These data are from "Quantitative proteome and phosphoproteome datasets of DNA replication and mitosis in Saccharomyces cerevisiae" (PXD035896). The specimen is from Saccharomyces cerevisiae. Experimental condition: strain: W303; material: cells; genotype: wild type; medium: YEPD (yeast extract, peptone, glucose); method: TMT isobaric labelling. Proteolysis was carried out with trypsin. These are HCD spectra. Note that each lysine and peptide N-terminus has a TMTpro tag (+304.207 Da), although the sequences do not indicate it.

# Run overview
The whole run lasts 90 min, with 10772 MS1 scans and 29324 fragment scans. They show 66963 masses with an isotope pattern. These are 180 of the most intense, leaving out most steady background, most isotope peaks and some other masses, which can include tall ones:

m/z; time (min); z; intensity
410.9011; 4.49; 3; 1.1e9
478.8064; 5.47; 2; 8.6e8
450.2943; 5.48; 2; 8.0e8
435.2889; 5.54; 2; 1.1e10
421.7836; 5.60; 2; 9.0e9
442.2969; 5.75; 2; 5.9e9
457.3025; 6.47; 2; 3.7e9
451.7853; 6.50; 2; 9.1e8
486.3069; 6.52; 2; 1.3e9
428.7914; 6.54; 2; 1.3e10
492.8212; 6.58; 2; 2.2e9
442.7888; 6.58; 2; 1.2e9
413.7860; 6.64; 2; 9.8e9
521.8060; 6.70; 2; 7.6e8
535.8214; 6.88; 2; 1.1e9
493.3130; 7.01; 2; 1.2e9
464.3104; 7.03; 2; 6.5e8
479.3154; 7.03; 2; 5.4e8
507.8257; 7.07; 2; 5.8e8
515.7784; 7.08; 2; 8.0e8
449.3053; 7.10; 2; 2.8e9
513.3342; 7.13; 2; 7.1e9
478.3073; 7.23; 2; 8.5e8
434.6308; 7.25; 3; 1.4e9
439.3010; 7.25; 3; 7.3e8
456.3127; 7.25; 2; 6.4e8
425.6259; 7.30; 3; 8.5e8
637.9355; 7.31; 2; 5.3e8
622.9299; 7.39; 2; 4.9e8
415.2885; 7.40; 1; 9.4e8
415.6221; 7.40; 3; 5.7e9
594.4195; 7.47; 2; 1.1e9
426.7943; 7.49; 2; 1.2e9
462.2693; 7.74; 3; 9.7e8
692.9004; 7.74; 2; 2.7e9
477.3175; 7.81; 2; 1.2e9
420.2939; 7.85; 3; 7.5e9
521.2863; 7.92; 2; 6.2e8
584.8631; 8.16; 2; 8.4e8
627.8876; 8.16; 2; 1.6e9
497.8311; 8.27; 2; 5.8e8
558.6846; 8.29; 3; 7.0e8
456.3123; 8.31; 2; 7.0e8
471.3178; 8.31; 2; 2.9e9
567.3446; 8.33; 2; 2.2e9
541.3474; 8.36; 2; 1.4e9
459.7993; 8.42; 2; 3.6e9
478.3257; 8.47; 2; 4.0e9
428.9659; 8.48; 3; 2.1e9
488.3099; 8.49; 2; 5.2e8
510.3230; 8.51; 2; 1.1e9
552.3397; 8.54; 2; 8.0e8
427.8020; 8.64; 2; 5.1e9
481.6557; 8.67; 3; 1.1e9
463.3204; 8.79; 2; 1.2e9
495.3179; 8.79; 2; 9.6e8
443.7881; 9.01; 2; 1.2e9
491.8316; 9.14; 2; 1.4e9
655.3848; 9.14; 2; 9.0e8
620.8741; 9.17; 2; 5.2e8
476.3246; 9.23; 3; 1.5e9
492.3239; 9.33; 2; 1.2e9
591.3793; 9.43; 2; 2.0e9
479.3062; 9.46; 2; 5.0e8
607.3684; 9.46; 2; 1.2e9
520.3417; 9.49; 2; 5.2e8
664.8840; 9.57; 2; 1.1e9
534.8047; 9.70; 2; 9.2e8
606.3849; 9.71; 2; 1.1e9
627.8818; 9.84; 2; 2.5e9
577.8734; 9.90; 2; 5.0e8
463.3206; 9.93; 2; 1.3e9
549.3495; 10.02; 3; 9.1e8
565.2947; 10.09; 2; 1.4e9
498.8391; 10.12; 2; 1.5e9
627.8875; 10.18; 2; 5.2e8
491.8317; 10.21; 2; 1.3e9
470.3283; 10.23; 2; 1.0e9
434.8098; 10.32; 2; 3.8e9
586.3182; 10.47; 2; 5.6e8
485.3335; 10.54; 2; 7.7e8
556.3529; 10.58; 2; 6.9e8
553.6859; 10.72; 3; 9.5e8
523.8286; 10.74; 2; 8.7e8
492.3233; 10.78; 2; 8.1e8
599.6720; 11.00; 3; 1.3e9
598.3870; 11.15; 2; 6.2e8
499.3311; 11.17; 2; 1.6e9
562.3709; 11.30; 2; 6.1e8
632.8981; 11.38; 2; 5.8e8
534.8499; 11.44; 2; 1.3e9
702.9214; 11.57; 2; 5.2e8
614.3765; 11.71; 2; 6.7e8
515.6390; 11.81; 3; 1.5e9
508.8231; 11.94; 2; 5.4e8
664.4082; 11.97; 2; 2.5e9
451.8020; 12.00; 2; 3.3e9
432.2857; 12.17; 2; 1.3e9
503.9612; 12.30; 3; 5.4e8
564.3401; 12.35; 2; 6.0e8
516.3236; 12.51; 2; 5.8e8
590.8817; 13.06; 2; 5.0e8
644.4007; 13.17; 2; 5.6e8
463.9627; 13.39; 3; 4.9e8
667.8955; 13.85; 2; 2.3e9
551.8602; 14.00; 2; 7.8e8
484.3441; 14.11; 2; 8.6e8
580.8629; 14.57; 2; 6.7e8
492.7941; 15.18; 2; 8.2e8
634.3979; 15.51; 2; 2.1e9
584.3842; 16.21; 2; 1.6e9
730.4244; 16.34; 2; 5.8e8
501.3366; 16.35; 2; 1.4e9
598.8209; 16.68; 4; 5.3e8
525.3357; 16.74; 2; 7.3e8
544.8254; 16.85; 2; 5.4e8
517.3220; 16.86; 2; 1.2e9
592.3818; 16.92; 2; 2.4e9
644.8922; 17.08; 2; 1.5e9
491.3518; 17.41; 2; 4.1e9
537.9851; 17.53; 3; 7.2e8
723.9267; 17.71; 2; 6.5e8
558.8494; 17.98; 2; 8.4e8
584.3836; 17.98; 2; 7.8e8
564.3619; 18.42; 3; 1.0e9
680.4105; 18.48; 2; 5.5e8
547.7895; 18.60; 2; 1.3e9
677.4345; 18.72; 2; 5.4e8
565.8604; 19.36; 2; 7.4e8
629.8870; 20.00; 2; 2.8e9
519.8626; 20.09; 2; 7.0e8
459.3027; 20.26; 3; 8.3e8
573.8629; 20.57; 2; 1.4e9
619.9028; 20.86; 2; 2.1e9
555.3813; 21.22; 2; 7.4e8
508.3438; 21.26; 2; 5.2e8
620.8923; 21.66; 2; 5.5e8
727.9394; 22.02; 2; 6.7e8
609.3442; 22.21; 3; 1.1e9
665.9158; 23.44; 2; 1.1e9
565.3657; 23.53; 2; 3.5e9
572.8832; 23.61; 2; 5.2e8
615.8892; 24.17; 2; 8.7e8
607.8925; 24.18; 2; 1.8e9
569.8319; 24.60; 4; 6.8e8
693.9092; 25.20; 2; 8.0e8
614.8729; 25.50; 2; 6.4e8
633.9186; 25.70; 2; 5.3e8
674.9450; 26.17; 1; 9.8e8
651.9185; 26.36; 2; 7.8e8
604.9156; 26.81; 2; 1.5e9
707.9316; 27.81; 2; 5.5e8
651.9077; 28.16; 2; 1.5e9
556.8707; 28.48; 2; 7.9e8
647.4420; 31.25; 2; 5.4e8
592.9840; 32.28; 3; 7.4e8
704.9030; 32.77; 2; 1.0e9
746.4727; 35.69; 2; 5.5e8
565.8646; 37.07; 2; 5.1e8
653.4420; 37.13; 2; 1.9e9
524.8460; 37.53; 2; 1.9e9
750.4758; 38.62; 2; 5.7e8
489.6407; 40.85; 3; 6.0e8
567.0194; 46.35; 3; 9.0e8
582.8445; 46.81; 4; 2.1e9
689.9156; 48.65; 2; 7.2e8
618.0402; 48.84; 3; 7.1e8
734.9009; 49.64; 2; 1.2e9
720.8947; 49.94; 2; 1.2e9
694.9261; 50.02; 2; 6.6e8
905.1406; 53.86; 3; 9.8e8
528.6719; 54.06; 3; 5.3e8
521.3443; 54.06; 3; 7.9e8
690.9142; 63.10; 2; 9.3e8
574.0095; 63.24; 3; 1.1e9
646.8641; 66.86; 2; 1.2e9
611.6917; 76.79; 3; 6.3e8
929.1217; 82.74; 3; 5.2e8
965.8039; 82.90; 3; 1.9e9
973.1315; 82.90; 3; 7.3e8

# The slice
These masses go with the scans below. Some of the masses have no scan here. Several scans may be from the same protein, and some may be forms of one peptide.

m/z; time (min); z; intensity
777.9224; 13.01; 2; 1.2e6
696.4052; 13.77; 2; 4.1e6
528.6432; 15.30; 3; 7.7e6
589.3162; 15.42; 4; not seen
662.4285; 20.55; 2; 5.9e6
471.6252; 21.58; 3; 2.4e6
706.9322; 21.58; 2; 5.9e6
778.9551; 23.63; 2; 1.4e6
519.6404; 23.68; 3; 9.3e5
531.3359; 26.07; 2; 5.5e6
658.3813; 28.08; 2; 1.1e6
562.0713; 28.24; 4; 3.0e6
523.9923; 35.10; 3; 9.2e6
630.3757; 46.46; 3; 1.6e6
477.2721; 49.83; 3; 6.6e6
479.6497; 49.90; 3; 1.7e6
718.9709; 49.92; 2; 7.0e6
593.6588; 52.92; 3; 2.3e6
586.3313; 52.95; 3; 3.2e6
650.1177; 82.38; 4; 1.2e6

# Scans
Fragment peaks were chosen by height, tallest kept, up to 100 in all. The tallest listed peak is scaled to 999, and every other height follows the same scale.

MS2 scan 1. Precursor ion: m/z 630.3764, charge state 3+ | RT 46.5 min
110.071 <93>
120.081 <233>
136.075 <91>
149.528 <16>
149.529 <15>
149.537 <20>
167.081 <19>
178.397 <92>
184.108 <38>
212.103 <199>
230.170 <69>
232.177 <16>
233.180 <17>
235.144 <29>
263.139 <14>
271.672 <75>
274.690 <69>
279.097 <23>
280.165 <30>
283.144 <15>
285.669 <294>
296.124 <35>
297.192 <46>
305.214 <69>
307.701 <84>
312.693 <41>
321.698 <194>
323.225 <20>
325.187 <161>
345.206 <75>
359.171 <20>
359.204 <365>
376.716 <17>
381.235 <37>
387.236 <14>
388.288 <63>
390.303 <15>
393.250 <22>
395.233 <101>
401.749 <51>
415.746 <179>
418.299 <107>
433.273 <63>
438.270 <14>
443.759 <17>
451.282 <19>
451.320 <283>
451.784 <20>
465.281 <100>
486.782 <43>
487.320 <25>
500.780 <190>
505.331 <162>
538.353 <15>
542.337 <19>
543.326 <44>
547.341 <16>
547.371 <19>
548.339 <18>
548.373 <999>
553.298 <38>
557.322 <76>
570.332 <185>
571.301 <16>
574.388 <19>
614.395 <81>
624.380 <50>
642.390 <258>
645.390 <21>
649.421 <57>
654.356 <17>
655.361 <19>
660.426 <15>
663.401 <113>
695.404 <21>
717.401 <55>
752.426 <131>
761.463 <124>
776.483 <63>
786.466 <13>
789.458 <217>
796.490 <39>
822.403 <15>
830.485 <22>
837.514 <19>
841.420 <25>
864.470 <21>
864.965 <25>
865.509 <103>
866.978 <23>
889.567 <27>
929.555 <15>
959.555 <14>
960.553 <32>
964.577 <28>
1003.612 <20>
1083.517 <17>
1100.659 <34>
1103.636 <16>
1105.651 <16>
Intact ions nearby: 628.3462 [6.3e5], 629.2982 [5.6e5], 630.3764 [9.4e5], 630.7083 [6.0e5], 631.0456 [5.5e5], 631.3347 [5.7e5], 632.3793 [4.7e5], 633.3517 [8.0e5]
Rank 1: ISHFPNLIDPK
Assignment confidence: 0.99
Peaks accounted for:
* 451.320 = y1
* 548.373 = y2
* 274.690 = y2++
* 663.401 = y3
* 776.483 = y4
* 889.567 = y5
* 1003.612 = y6
* 1100.659 = y7
* 418.299 = b1
* 505.331 = b2
* 642.390 = b3
* 321.698 = b3++
* 789.458 = b4
* 395.233 = b4++
* 443.759 = b5++
* 500.780 = b6++
* 557.322 = b7++
* 645.390 = y3-H2O
* 487.320 = b2-H2O
* 312.693 = b3-H2O++
* 390.303 = a1
* 614.395 = a3
* 761.463 = a4
* 184.108 = int PN-CO
* 212.103 = int PN
* 325.187 = int PNL
* 359.171 = int FPN
* 438.270 = int PNLI
* 553.298 = int PNLID
* 110.071 = imm H
* 120.081 = imm F
* 305.214 = cleaved tag

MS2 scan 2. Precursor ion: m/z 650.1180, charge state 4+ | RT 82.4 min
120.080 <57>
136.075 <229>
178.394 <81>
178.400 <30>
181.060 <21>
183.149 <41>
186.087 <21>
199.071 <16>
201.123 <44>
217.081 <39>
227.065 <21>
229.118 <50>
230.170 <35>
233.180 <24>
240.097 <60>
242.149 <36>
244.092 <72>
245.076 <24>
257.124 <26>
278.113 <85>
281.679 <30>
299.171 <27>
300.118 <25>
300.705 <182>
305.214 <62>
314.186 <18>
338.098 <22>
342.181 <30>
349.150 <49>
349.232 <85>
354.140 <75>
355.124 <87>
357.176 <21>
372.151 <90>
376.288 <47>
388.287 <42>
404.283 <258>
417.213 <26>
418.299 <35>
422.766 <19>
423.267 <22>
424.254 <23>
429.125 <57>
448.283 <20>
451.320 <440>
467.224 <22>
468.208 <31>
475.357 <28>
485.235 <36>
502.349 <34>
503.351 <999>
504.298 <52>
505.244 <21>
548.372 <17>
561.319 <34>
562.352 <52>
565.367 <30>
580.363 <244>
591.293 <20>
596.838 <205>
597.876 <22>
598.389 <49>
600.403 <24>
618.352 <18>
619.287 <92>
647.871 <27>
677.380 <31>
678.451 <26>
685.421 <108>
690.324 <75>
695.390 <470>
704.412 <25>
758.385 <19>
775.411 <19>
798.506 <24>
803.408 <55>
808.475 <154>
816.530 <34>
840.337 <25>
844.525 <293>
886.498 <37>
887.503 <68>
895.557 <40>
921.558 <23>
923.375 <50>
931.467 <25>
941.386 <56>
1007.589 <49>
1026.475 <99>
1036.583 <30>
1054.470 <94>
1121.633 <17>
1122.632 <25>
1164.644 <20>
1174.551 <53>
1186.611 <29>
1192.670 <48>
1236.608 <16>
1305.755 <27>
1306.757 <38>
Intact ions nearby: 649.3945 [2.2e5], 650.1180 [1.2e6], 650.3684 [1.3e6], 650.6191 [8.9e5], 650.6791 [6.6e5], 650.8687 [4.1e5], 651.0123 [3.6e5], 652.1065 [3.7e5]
Rank 1: VVPPFYNAIQQDLLDEK
Assignment confidence: 0.99
Peaks accounted for:
* 451.320 = y1
* 580.363 = y2
* 695.390 = y3
* 808.475 = y4
* 921.558 = y5
* 1036.583 = y6
* 1164.644 = y7
* 404.283 = b1
* 503.351 = b2
* 600.403 = b3
* 844.525 = b5
* 1007.589 = b6
* 1121.633 = b7
* 1192.670 = b8
* 1305.755 = b9
* 562.352 = y2-H2O
* 281.679 = y2-H2O++
* 677.380 = y3-H2O
* 376.288 = a1
* 475.357 = a2
* 816.530 = a5
* 186.087 = int NA
* 201.123 = int DL-CO
* 217.081 = int DE-CO
* 227.065 = int DE-H2O
* 229.118 = int DL
* 242.149 = int IQ
* 244.092 = int QD
* 245.076 = int DE
* 257.124 = int QQ
* 278.113 = int YN
* 299.171 = int NAI
* 342.181 = int PPF
* 349.150 = int YNA
* 357.176 = int QDL
* 372.151 = int QQD
* 485.235 = int IQQD
* 505.244 = int PPFY
* 619.287 = int PPFYN
* 690.324 = int PPFYNA
* 120.080 = imm F
* 136.075 = imm Y
* 305.214 = cleaved tag
* 1306.757 = b9 isotope

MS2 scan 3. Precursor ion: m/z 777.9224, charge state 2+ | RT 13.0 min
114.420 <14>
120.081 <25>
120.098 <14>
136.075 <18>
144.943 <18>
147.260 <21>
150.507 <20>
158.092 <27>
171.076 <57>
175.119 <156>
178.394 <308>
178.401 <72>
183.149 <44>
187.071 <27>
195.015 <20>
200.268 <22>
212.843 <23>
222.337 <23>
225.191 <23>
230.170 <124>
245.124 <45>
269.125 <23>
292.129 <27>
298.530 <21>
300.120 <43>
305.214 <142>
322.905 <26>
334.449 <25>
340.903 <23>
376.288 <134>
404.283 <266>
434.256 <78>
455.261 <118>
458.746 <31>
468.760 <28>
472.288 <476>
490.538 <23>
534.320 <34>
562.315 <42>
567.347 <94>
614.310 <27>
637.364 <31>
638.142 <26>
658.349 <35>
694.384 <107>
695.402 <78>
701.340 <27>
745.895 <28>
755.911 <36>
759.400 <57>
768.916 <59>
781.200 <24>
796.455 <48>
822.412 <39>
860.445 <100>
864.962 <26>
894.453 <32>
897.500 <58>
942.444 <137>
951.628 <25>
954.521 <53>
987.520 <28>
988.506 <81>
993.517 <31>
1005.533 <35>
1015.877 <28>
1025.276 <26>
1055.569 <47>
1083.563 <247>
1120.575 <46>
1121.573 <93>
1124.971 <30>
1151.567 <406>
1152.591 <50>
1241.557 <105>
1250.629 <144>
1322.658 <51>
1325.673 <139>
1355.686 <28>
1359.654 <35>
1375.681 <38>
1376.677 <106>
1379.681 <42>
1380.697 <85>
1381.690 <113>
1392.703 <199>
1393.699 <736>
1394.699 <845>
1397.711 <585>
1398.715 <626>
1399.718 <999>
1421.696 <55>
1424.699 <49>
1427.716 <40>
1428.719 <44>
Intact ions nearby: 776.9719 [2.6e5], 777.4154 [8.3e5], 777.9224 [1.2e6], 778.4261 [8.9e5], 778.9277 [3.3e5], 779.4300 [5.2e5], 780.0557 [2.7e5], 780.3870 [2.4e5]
Rank 1: VYQTTGEPLSR
Assignment confidence: 0.90
Peaks accounted for:
* 175.119 = y1
* 472.288 = y4
* 658.349 = y6
* 759.400 = y7
* 860.445 = y8
* 988.506 = y9
* 1151.567 = y10
* 404.283 = b1
* 567.347 = b2
* 695.402 = b3
* 796.455 = b4
* 897.500 = b5
* 954.521 = b6
* 1083.563 = b7
* 158.092 = y1-NH3
* 245.124 = y2-NH3
* 455.261 = y4-NH3
* 376.288 = a1
* 1055.569 = a7
* 768.916 = precursor-H2O++
* 136.075 = imm Y
* 305.214 = cleaved tag

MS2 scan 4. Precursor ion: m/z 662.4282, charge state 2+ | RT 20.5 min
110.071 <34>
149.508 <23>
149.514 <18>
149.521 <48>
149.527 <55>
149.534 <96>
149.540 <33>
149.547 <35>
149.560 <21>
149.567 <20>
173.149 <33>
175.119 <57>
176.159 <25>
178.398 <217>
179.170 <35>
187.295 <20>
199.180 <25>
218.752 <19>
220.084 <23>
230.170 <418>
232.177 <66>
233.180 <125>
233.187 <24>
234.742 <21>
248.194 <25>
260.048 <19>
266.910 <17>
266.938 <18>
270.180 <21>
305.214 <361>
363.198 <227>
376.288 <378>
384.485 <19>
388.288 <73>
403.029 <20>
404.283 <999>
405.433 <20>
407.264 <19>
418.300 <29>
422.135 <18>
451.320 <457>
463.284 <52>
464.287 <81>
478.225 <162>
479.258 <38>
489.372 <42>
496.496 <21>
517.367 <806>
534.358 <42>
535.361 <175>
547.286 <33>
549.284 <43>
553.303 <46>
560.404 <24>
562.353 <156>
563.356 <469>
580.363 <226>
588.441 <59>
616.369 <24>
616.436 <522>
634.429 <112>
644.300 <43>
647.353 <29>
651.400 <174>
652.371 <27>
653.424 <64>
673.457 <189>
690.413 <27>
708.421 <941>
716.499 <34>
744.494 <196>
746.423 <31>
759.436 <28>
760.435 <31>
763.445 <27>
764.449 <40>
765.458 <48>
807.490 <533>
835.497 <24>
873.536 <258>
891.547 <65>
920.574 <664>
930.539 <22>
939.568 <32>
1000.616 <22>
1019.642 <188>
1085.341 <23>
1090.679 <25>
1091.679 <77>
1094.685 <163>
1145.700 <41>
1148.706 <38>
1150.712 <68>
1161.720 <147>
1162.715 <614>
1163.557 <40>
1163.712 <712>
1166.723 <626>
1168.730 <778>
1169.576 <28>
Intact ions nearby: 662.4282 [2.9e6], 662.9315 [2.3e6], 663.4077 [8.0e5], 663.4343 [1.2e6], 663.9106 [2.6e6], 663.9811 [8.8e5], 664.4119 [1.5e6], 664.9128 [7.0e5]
Rank 1: VLVGAEK
Assignment confidence: 0.99
Peaks accounted for:
* 451.320 = y1
* 580.363 = y2
* 651.400 = y3
* 708.421 = y4
* 807.490 = y5
* 920.574 = y6
* 404.283 = b1
* 517.367 = b2
* 616.436 = b3
* 673.457 = b4
* 744.494 = b5
* 873.536 = b6
* 562.353 = y2-H2O
* 690.413 = y4-H2O
* 376.288 = a1
* 489.372 = a2
* 588.441 = a3
* 716.499 = a5
* 653.424 = precursor-H2O++
* 270.180 = int LVG
* 305.214 = cleaved tag

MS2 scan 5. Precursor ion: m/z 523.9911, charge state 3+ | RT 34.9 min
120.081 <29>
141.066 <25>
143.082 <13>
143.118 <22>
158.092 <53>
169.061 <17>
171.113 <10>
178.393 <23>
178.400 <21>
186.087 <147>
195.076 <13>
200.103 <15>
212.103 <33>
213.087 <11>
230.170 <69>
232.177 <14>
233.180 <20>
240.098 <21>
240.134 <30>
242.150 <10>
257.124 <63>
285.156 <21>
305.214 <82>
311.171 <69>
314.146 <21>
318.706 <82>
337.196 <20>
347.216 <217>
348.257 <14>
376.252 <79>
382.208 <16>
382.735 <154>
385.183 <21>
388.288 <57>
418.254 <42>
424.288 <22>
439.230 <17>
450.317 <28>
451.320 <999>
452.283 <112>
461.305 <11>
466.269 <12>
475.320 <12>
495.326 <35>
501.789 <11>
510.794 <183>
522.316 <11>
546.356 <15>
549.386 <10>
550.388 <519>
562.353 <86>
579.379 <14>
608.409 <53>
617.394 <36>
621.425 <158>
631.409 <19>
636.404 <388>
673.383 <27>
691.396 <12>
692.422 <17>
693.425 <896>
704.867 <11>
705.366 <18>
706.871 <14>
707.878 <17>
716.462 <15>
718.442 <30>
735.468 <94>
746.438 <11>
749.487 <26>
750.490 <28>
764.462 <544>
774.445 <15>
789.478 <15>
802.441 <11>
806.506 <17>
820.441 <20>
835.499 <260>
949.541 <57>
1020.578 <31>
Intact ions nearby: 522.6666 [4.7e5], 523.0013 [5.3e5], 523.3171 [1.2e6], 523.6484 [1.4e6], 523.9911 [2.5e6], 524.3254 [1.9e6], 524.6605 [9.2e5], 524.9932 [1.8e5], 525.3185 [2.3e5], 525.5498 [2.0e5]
Rank 1: FALGAANAVK
Assignment confidence: 0.99
Peaks accounted for:
* 451.320 = y1
* 550.388 = y2
* 621.425 = y3
* 735.468 = y4
* 806.506 = y5
* 452.283 = b1
* 636.404 = b3
* 693.425 = b4
* 764.462 = b5
* 835.499 = b6
* 949.541 = b7
* 1020.578 = b8
* 718.442 = y4-NH3
* 789.478 = y5-NH3
* 424.288 = a1
* 495.326 = a2
* 608.409 = a3
* 143.082 = int AA
* 143.118 = int LG-CO
* 158.092 = int AN-CO
* 171.113 = int LG
* 186.087 = int AN
* 200.103 = int GAA
* 242.150 = int ALG
* 257.124 = int AAN
* 285.156 = int NAV
* 314.146 = int GAAN
* 120.081 = imm F
* 305.214 = cleaved tag

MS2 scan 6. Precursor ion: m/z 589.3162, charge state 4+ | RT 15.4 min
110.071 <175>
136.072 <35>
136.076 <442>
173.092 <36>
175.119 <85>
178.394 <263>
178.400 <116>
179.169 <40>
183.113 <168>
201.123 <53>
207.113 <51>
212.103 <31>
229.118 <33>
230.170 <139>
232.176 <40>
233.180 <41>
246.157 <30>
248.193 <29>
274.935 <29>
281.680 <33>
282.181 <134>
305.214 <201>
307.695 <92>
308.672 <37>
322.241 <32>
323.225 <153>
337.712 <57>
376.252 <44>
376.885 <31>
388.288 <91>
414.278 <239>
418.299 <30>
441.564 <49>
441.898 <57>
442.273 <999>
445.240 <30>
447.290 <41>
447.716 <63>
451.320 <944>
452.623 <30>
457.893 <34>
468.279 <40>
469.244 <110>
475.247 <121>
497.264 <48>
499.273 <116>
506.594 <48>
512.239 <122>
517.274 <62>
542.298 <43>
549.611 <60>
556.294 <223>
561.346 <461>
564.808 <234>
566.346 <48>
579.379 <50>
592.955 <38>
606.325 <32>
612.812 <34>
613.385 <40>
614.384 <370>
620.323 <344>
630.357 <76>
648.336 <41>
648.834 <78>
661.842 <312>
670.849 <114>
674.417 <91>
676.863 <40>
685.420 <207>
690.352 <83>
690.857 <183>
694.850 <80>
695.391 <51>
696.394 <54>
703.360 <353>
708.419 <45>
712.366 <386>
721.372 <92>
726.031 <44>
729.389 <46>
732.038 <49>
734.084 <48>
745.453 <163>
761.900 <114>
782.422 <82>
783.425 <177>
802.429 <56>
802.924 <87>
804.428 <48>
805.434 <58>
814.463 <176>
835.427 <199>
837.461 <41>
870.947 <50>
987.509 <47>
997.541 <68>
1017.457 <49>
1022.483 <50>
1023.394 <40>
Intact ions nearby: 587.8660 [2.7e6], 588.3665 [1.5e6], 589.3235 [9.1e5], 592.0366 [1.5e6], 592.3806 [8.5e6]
Rank 1: AANLAHDNQTTVEAYK
Assignment confidence: 0.90
Peaks accounted for:
* 451.320 = y1
* 614.384 = y2
* 307.695 = y2++
* 685.420 = y3
* 814.463 = y4
* 376.252 = b1
* 447.290 = b2
* 674.417 = b4
* 745.453 = b5
* 997.541 = b7
* 499.273 = b7++
* 556.294 = b8++
* 620.323 = b9++
* 670.849 = b10++
* 721.372 = b11++
* 835.427 = b13++
* 870.947 = b14++
* 661.842 = b10-H2O++
* 712.366 = b11-H2O++
* 761.900 = b12-H2O++
* 183.113 = int TV-H2O
* 201.123 = int TV
* 229.118 = int VE
* 110.071 = imm H
* 136.076 = imm Y
* 305.214 = cleaved tag

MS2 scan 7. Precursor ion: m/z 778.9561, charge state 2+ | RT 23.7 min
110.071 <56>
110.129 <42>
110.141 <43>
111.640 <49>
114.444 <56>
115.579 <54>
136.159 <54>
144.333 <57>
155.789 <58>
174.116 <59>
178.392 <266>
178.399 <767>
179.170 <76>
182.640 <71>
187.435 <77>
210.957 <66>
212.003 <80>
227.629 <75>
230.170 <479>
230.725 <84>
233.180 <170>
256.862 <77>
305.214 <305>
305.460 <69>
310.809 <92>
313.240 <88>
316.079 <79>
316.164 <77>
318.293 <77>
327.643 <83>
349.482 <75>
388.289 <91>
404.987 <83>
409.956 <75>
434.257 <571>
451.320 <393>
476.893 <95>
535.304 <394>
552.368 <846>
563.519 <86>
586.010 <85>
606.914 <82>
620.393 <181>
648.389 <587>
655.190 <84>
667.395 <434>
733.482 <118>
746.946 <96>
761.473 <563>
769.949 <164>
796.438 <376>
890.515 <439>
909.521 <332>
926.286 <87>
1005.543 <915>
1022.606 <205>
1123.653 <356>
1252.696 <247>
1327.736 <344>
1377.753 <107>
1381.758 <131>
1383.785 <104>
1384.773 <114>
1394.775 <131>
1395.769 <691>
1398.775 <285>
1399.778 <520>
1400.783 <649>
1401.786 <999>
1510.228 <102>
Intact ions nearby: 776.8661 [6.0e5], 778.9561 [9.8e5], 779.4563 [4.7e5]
Rank 1: ETLLEDTK
Assignment confidence: 0.99
Peaks accounted for:
* 451.320 = y1
* 552.368 = y2
* 667.395 = y3
* 796.438 = y4
* 909.521 = y5
* 1022.606 = y6
* 1123.653 = y7
* 434.257 = b1
* 535.304 = b2
* 648.389 = b3
* 761.473 = b4
* 890.515 = b5
* 1005.543 = b6
* 620.393 = a3
* 733.482 = a4
* 769.949 = precursor-H2O++
* 305.214 = cleaved tag

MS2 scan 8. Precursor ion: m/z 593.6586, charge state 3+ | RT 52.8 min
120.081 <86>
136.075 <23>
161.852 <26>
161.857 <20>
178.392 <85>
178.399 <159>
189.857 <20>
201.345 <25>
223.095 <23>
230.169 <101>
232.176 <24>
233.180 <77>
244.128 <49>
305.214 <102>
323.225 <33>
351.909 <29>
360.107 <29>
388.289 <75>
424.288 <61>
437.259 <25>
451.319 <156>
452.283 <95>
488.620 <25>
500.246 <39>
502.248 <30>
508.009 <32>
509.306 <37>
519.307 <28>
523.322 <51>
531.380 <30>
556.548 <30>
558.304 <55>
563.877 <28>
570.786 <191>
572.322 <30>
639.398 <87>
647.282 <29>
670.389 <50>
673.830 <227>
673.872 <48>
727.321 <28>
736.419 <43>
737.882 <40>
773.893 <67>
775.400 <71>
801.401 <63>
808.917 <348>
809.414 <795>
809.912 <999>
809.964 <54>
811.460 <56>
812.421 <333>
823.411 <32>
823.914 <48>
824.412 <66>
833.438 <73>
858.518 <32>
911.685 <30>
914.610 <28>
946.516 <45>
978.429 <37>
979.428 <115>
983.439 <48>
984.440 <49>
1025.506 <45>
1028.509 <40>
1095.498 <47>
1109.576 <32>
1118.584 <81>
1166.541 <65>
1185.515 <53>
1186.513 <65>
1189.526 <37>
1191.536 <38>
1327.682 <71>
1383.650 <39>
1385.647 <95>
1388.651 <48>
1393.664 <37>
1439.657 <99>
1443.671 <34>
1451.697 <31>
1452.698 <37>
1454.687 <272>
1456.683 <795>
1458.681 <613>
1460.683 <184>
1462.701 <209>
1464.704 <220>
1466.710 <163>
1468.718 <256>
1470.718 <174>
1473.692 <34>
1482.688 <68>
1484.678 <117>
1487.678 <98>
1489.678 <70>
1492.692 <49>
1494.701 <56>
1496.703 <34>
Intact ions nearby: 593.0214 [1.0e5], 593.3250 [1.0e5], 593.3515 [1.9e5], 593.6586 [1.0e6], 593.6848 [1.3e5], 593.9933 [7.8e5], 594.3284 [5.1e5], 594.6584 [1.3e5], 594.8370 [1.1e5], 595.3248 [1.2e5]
Rank 1: FAFYLGDTSK with a sodium ion in place of a proton (+21.982 Da); the site is not settled
Assignment confidence: 0.40
Close rivals: something unlisted, probability 0.60
Peaks accounted for:
* 451.319 = y1
* 639.398 = y3
* 946.516 = y6
* 1109.576 = y7
* 1327.682 = y9
* 452.283 = b1
* 523.322 = b2
* 670.389 = b3
* 424.288 = a1
* 120.081 = imm F
* 136.075 = imm Y
* 305.214 = cleaved tag

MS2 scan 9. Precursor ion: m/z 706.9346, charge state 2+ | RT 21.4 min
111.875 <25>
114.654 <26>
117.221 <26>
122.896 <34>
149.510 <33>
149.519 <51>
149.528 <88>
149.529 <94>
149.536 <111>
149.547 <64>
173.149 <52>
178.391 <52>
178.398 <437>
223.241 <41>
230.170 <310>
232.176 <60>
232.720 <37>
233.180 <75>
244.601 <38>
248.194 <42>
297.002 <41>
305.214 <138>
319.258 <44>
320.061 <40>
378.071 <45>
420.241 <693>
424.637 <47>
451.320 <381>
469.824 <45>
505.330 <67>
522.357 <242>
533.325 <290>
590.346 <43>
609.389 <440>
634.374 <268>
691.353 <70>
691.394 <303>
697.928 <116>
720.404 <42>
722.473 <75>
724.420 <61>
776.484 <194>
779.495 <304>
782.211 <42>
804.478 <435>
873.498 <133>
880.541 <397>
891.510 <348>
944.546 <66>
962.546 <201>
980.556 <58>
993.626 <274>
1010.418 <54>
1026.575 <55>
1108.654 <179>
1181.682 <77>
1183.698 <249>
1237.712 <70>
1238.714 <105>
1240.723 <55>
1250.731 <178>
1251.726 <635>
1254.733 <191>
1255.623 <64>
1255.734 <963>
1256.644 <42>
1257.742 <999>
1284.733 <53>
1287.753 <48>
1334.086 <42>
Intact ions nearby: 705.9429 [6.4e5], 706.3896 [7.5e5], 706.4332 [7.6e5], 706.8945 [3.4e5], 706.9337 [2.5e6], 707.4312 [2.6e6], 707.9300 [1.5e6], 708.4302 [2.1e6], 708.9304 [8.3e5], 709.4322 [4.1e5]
Rank 1: DITGLSAK
Assignment confidence: 0.99
Peaks accounted for:
* 451.320 = y1
* 522.357 = y2
* 609.389 = y3
* 722.473 = y4
* 779.495 = y5
* 880.541 = y6
* 993.626 = y7
* 420.241 = b1
* 533.325 = b2
* 634.374 = b3
* 691.394 = b4
* 804.478 = b5
* 891.510 = b6
* 962.546 = b7
* 873.498 = b6-H2O
* 944.546 = b7-H2O
* 505.330 = a2
* 776.484 = a5
* 697.928 = precursor-H2O++
* 305.214 = cleaved tag

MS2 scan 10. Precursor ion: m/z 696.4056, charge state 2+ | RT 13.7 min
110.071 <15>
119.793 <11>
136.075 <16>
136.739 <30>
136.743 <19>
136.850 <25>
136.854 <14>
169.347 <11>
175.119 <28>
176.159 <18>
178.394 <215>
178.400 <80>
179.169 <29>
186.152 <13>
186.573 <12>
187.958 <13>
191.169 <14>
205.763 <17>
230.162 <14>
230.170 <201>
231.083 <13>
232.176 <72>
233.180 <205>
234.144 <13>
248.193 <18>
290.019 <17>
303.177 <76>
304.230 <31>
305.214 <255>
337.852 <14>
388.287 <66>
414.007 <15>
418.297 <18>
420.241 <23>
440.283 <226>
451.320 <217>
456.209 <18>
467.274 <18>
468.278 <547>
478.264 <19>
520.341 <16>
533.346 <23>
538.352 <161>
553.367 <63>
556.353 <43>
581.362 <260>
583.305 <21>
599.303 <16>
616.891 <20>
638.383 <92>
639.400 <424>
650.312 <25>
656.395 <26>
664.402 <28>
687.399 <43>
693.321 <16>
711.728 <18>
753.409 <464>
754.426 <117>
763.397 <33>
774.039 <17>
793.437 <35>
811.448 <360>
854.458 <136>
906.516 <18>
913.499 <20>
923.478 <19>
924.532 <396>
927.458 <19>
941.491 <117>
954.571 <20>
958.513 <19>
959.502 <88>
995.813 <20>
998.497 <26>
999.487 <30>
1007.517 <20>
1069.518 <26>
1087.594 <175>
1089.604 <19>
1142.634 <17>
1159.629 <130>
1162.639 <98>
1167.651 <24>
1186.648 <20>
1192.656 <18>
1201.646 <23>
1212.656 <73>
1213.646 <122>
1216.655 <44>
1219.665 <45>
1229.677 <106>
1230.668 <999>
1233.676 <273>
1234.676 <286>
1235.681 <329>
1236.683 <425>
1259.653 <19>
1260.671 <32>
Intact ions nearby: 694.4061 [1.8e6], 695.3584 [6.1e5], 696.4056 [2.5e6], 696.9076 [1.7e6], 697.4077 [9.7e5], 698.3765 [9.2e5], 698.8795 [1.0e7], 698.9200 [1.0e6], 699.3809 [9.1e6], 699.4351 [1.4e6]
Rank 1: YLGDTSK
Assignment confidence: 0.99
Peaks accounted for:
* 451.320 = y1
* 538.352 = y2
* 639.400 = y3
* 754.426 = y4
* 811.448 = y5
* 924.532 = y6
* 468.278 = b1
* 581.362 = b2
* 638.383 = b3
* 753.409 = b4
* 854.458 = b5
* 941.491 = b6
* 520.341 = y2-H2O
* 793.437 = y5-H2O
* 906.516 = y6-H2O
* 923.478 = b6-H2O
* 440.283 = a1
* 553.367 = a2
* 913.499 = a6
* 687.399 = precursor-H2O++
* 136.075 = imm Y
* 305.214 = cleaved tag

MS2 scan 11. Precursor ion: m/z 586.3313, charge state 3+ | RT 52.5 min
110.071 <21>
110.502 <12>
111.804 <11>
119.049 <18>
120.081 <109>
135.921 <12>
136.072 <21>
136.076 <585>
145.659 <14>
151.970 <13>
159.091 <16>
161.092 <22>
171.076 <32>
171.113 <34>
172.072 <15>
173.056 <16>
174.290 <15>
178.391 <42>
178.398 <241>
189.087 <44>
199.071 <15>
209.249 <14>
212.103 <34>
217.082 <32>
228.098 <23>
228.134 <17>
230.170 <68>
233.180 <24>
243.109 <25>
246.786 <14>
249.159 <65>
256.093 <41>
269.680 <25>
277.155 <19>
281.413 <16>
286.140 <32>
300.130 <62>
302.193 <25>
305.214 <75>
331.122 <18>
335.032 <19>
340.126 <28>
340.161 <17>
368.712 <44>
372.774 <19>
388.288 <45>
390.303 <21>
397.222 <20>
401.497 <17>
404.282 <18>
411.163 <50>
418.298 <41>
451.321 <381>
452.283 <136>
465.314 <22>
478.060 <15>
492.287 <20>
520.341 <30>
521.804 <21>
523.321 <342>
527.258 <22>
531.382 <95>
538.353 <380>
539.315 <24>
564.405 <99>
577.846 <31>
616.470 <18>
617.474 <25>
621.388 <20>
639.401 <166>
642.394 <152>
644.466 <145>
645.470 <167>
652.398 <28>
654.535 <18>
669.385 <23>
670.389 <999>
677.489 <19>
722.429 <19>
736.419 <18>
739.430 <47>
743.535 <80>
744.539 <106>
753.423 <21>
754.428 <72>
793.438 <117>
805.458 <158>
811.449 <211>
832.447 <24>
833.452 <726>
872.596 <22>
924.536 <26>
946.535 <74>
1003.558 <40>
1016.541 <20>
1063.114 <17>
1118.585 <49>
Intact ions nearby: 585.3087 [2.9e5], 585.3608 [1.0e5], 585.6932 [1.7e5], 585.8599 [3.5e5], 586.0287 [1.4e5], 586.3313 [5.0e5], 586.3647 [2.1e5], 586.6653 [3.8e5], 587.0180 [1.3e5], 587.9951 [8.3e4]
Relative to scan 10, this peptide measures about 365.18 Da heavier. Recurring here: scan 10's y1, y2, y3, y4, y5 and y6. Shifted by that mass: scan 10's b1 to 833.452 (b4 here), b2 to 946.535 (b5 here), b3 to 1003.558 (b6 here), b4 to 1118.585 (b7 here).
Rank 1: FAFYLGDTSK
Assignment confidence: 0.99
Peaks accounted for:
* 451.321 = y1
* 538.353 = y2
* 269.680 = y2++
* 639.401 = y3
* 754.428 = y4
* 811.449 = y5
* 924.536 = y6
* 452.283 = b1
* 523.321 = b2
* 670.389 = b3
* 833.452 = b4
* 946.535 = b5
* 1003.558 = b6
* 1118.585 = b7
* 520.341 = y2-H2O
* 621.388 = y3-H2O
* 736.419 = y4-H2O
* 368.712 = y4-H2O++
* 793.438 = y5-H2O
* 397.222 = y5-H2O++
* 642.394 = a3
* 805.458 = a4
* 161.092 = int TS-CO
* 171.076 = int TS-H2O
* 171.113 = int LG
* 173.056 = int GD
* 189.087 = int TS
* 199.071 = int DT-H2O
* 217.082 = int DT
* 249.159 = int YL-CO
* 277.155 = int YL
* 286.140 = int LGD
* 120.081 = imm F
* 136.076 = imm Y
* 305.214 = cleaved tag

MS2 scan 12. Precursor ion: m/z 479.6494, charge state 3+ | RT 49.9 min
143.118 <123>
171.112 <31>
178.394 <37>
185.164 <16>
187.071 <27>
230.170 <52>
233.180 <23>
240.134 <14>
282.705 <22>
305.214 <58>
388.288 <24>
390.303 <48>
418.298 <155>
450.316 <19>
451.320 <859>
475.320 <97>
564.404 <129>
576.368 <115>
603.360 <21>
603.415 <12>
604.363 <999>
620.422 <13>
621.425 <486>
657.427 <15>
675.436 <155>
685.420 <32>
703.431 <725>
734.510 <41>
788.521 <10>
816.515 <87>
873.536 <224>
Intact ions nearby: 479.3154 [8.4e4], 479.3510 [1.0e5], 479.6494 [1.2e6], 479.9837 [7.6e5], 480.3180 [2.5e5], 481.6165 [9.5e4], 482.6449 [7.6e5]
Rank 1: IGEVLGIK
Assignment confidence: 0.99
Peaks accounted for:
* 451.320 = y1
* 564.404 = y2
* 282.705 = y2++
* 621.425 = y3
* 734.510 = y4
* 418.298 = b1
* 475.320 = b2
* 604.363 = b3
* 703.431 = b4
* 816.515 = b5
* 873.536 = b6
* 603.415 = y3-H2O
* 685.420 = b4-H2O
* 390.303 = a1
* 576.368 = a3
* 675.436 = a4
* 788.521 = a5
* 143.118 = int LG-CO
* 171.112 = int LG
* 187.071 = int GE
* 305.214 = cleaved tag

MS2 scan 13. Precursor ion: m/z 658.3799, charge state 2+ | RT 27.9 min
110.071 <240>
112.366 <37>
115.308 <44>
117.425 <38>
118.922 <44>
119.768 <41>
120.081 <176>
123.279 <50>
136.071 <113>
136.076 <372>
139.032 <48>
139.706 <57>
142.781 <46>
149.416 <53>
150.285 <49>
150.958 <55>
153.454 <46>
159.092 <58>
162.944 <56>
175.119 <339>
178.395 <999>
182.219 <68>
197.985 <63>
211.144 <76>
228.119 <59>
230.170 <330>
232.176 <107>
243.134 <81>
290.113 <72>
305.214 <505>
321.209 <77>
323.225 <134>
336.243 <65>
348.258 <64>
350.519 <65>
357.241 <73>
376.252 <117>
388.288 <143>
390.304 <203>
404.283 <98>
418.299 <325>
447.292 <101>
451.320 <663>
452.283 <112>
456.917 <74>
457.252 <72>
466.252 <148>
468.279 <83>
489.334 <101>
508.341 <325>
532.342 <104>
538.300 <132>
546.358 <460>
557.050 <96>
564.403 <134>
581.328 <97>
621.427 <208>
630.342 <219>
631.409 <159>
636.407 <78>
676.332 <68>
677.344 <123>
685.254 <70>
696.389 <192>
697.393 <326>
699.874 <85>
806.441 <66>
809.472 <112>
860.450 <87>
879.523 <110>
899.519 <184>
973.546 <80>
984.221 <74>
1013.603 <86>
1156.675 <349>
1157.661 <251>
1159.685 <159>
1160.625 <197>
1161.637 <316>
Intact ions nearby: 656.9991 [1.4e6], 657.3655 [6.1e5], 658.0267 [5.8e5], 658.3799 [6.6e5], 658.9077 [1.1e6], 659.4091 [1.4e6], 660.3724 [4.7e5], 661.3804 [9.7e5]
Rank 1: not identified

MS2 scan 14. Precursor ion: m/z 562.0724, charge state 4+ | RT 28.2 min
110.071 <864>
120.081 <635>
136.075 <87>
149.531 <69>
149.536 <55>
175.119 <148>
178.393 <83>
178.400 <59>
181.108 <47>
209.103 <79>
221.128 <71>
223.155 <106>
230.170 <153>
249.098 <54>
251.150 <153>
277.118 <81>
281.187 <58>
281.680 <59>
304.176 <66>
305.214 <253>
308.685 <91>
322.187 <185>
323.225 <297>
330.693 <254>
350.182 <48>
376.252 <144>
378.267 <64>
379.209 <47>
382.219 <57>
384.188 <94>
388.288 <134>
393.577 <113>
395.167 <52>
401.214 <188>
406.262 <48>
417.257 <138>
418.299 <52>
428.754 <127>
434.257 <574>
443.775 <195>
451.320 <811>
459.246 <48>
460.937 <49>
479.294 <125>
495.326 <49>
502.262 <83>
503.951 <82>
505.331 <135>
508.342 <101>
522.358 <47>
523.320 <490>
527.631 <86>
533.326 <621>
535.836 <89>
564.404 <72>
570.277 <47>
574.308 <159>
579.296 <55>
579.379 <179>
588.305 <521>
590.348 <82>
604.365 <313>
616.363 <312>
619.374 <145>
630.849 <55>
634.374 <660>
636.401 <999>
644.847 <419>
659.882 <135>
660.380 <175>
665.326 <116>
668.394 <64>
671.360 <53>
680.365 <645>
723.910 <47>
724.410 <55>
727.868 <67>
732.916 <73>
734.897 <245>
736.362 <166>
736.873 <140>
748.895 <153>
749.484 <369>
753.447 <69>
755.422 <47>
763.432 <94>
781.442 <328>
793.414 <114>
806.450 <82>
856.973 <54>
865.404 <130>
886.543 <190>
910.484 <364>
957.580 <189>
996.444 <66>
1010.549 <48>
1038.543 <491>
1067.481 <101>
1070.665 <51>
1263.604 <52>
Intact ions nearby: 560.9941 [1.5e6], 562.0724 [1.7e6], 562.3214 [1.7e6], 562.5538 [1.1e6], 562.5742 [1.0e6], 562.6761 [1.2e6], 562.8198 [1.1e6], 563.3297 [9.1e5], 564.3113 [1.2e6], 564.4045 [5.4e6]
Rank 1: EVTFEQHLAHLGQK
Assignment confidence: 0.99
Peaks accounted for:
* 451.320 = y1
* 579.379 = y2
* 636.401 = y3
* 749.484 = y4
* 886.543 = y5
* 443.775 = y5++
* 957.580 = y6
* 479.294 = y6++
* 1070.665 = y7
* 535.836 = y7++
* 604.365 = y8++
* 668.394 = y9++
* 732.916 = y10++
* 806.450 = y11++
* 856.973 = y12++
* 434.257 = b1
* 533.326 = b2
* 634.374 = b3
* 781.442 = b4
* 910.484 = b5
* 1038.543 = b6
* 588.305 = b7++
* 644.847 = b8++
* 680.365 = b9++
* 748.895 = b10++
* 281.680 = y2-NH3++
* 619.374 = y3-NH3
* 659.882 = y9-NH3++
* 723.910 = y10-H2O++
* 724.410 = y10-NH3++
* 616.363 = b3-H2O
* 763.432 = b4-H2O
* 579.296 = b7-H2O++
* 671.360 = b9-H2O++
* 406.262 = a1
* 505.331 = a2
* 753.447 = a4
* 1010.549 = a6
* 181.108 = int AH-CO
* 209.103 = int AH
* 223.155 = int HL-CO
* 251.150 = int HL
* 277.118 = int FE
* 322.187 = int HLA
* 379.209 = int QHL
* 395.167 = int EQH
* 459.246 = int HLAH
* 110.071 = imm H
* 120.081 = imm F
* 305.214 = cleaved tag
* 660.380 = y9-NH3++ isotope

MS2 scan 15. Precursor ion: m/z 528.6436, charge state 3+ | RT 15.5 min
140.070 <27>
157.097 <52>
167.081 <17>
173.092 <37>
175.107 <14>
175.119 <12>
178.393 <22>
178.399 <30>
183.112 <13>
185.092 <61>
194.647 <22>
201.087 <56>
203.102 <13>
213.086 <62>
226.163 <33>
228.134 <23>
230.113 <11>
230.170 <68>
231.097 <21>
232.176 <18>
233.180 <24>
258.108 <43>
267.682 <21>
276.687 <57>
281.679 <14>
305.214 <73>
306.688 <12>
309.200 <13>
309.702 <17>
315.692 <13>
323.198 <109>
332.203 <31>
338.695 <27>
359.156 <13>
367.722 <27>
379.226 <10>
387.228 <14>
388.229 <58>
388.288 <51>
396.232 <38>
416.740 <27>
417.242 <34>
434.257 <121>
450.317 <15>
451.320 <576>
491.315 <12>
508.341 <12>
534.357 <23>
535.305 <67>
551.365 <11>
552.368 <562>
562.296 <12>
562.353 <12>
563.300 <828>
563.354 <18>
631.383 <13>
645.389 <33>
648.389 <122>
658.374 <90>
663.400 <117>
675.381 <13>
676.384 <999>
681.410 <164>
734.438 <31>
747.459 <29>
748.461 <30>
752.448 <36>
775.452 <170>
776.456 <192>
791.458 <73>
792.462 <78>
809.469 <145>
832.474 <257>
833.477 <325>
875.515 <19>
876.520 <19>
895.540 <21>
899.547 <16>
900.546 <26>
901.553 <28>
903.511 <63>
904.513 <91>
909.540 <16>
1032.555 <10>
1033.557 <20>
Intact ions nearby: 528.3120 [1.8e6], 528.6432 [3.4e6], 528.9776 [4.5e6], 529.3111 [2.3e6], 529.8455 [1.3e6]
Rank 1: EEIVGAETK
Assignment confidence: 0.99
Peaks accounted for:
* 451.320 = y1
* 226.163 = y1++
* 552.368 = y2
* 276.687 = y2++
* 681.410 = y3
* 752.448 = y4
* 809.469 = y5
* 434.257 = b1
* 563.300 = b2
* 676.384 = b3
* 775.452 = b4
* 832.474 = b5
* 903.511 = b6
* 1032.555 = b7
* 534.357 = y2-H2O
* 267.682 = y2-H2O++
* 663.400 = y3-H2O
* 332.203 = y3-H2O++
* 734.438 = y4-H2O
* 367.722 = y4-H2O++
* 791.458 = y5-H2O
* 396.232 = y5-H2O++
* 658.374 = b3-H2O
* 535.305 = a2
* 648.389 = a3
* 747.459 = a4
* 875.515 = a6
* 792.462 = precursor++
* 157.097 = int VG
* 173.092 = int AE-CO
* 201.087 = int AE
* 203.102 = int ET-CO
* 213.086 = int ET-H2O
* 228.134 = int VGA
* 231.097 = int ET
* 258.108 = int GAE
* 359.156 = int GAET
* 305.214 = cleaved tag
* 876.520 = a6 isotope

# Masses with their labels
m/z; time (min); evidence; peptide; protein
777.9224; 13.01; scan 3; VYQTTGEPLSR; EIS1
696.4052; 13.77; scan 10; YLGDTSK; PEP4
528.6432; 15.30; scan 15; EEIVGAETK; EIS1
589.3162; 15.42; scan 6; AANLAHDNQTTVEAYK; EIS1
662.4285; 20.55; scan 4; VLVGAEK; EIS1
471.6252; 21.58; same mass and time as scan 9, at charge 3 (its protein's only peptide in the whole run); DITGLSAK; RSM18 (rests on one peptide)
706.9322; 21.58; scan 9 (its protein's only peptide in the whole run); DITGLSAK; RSM18 (rests on one peptide)
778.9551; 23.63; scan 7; ETLLEDTK; EIS1
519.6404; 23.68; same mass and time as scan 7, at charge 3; ETLLEDTK; EIS1
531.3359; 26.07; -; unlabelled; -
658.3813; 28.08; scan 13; unlabelled; -
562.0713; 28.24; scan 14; EVTFEQHLAHLGQK; PEP4
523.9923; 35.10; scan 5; FALGAANAVK; EIS1
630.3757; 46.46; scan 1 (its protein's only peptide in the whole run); ISHFPNLIDPK; VIR1 (rests on one peptide)
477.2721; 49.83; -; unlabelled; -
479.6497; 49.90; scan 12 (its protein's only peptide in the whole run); IGEVLGIK; SEC63 (rests on one peptide)
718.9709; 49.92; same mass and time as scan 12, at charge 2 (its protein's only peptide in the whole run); IGEVLGIK; SEC63 (rests on one peptide)
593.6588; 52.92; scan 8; FAFYLGDTSK plus a sodium ion in place of a proton (+21.982 Da), site not determined (only a guess); PEP4, if the peptide is right
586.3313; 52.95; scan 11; FAFYLGDTSK; PEP4
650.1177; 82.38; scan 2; VVPPFYNAIQQDLLDEK; PEP4

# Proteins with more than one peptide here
- Scans 2, 10, 11 and 14: 4 peptides of Saccharopepsin (PEP4, P07267). These scans cover residues 40-53, 210-226 and 228-237 of its 405 residues. Scan 8 may belong here too.
- Scans 3, 4, 5, 6, 7 and 15: 6 peptides of Eisosome protein 1 (EIS1, Q05050). These scans cover residues 47-57, 91-106, 210-216, 287-296, 487-494 and 734-742 of its 843 residues.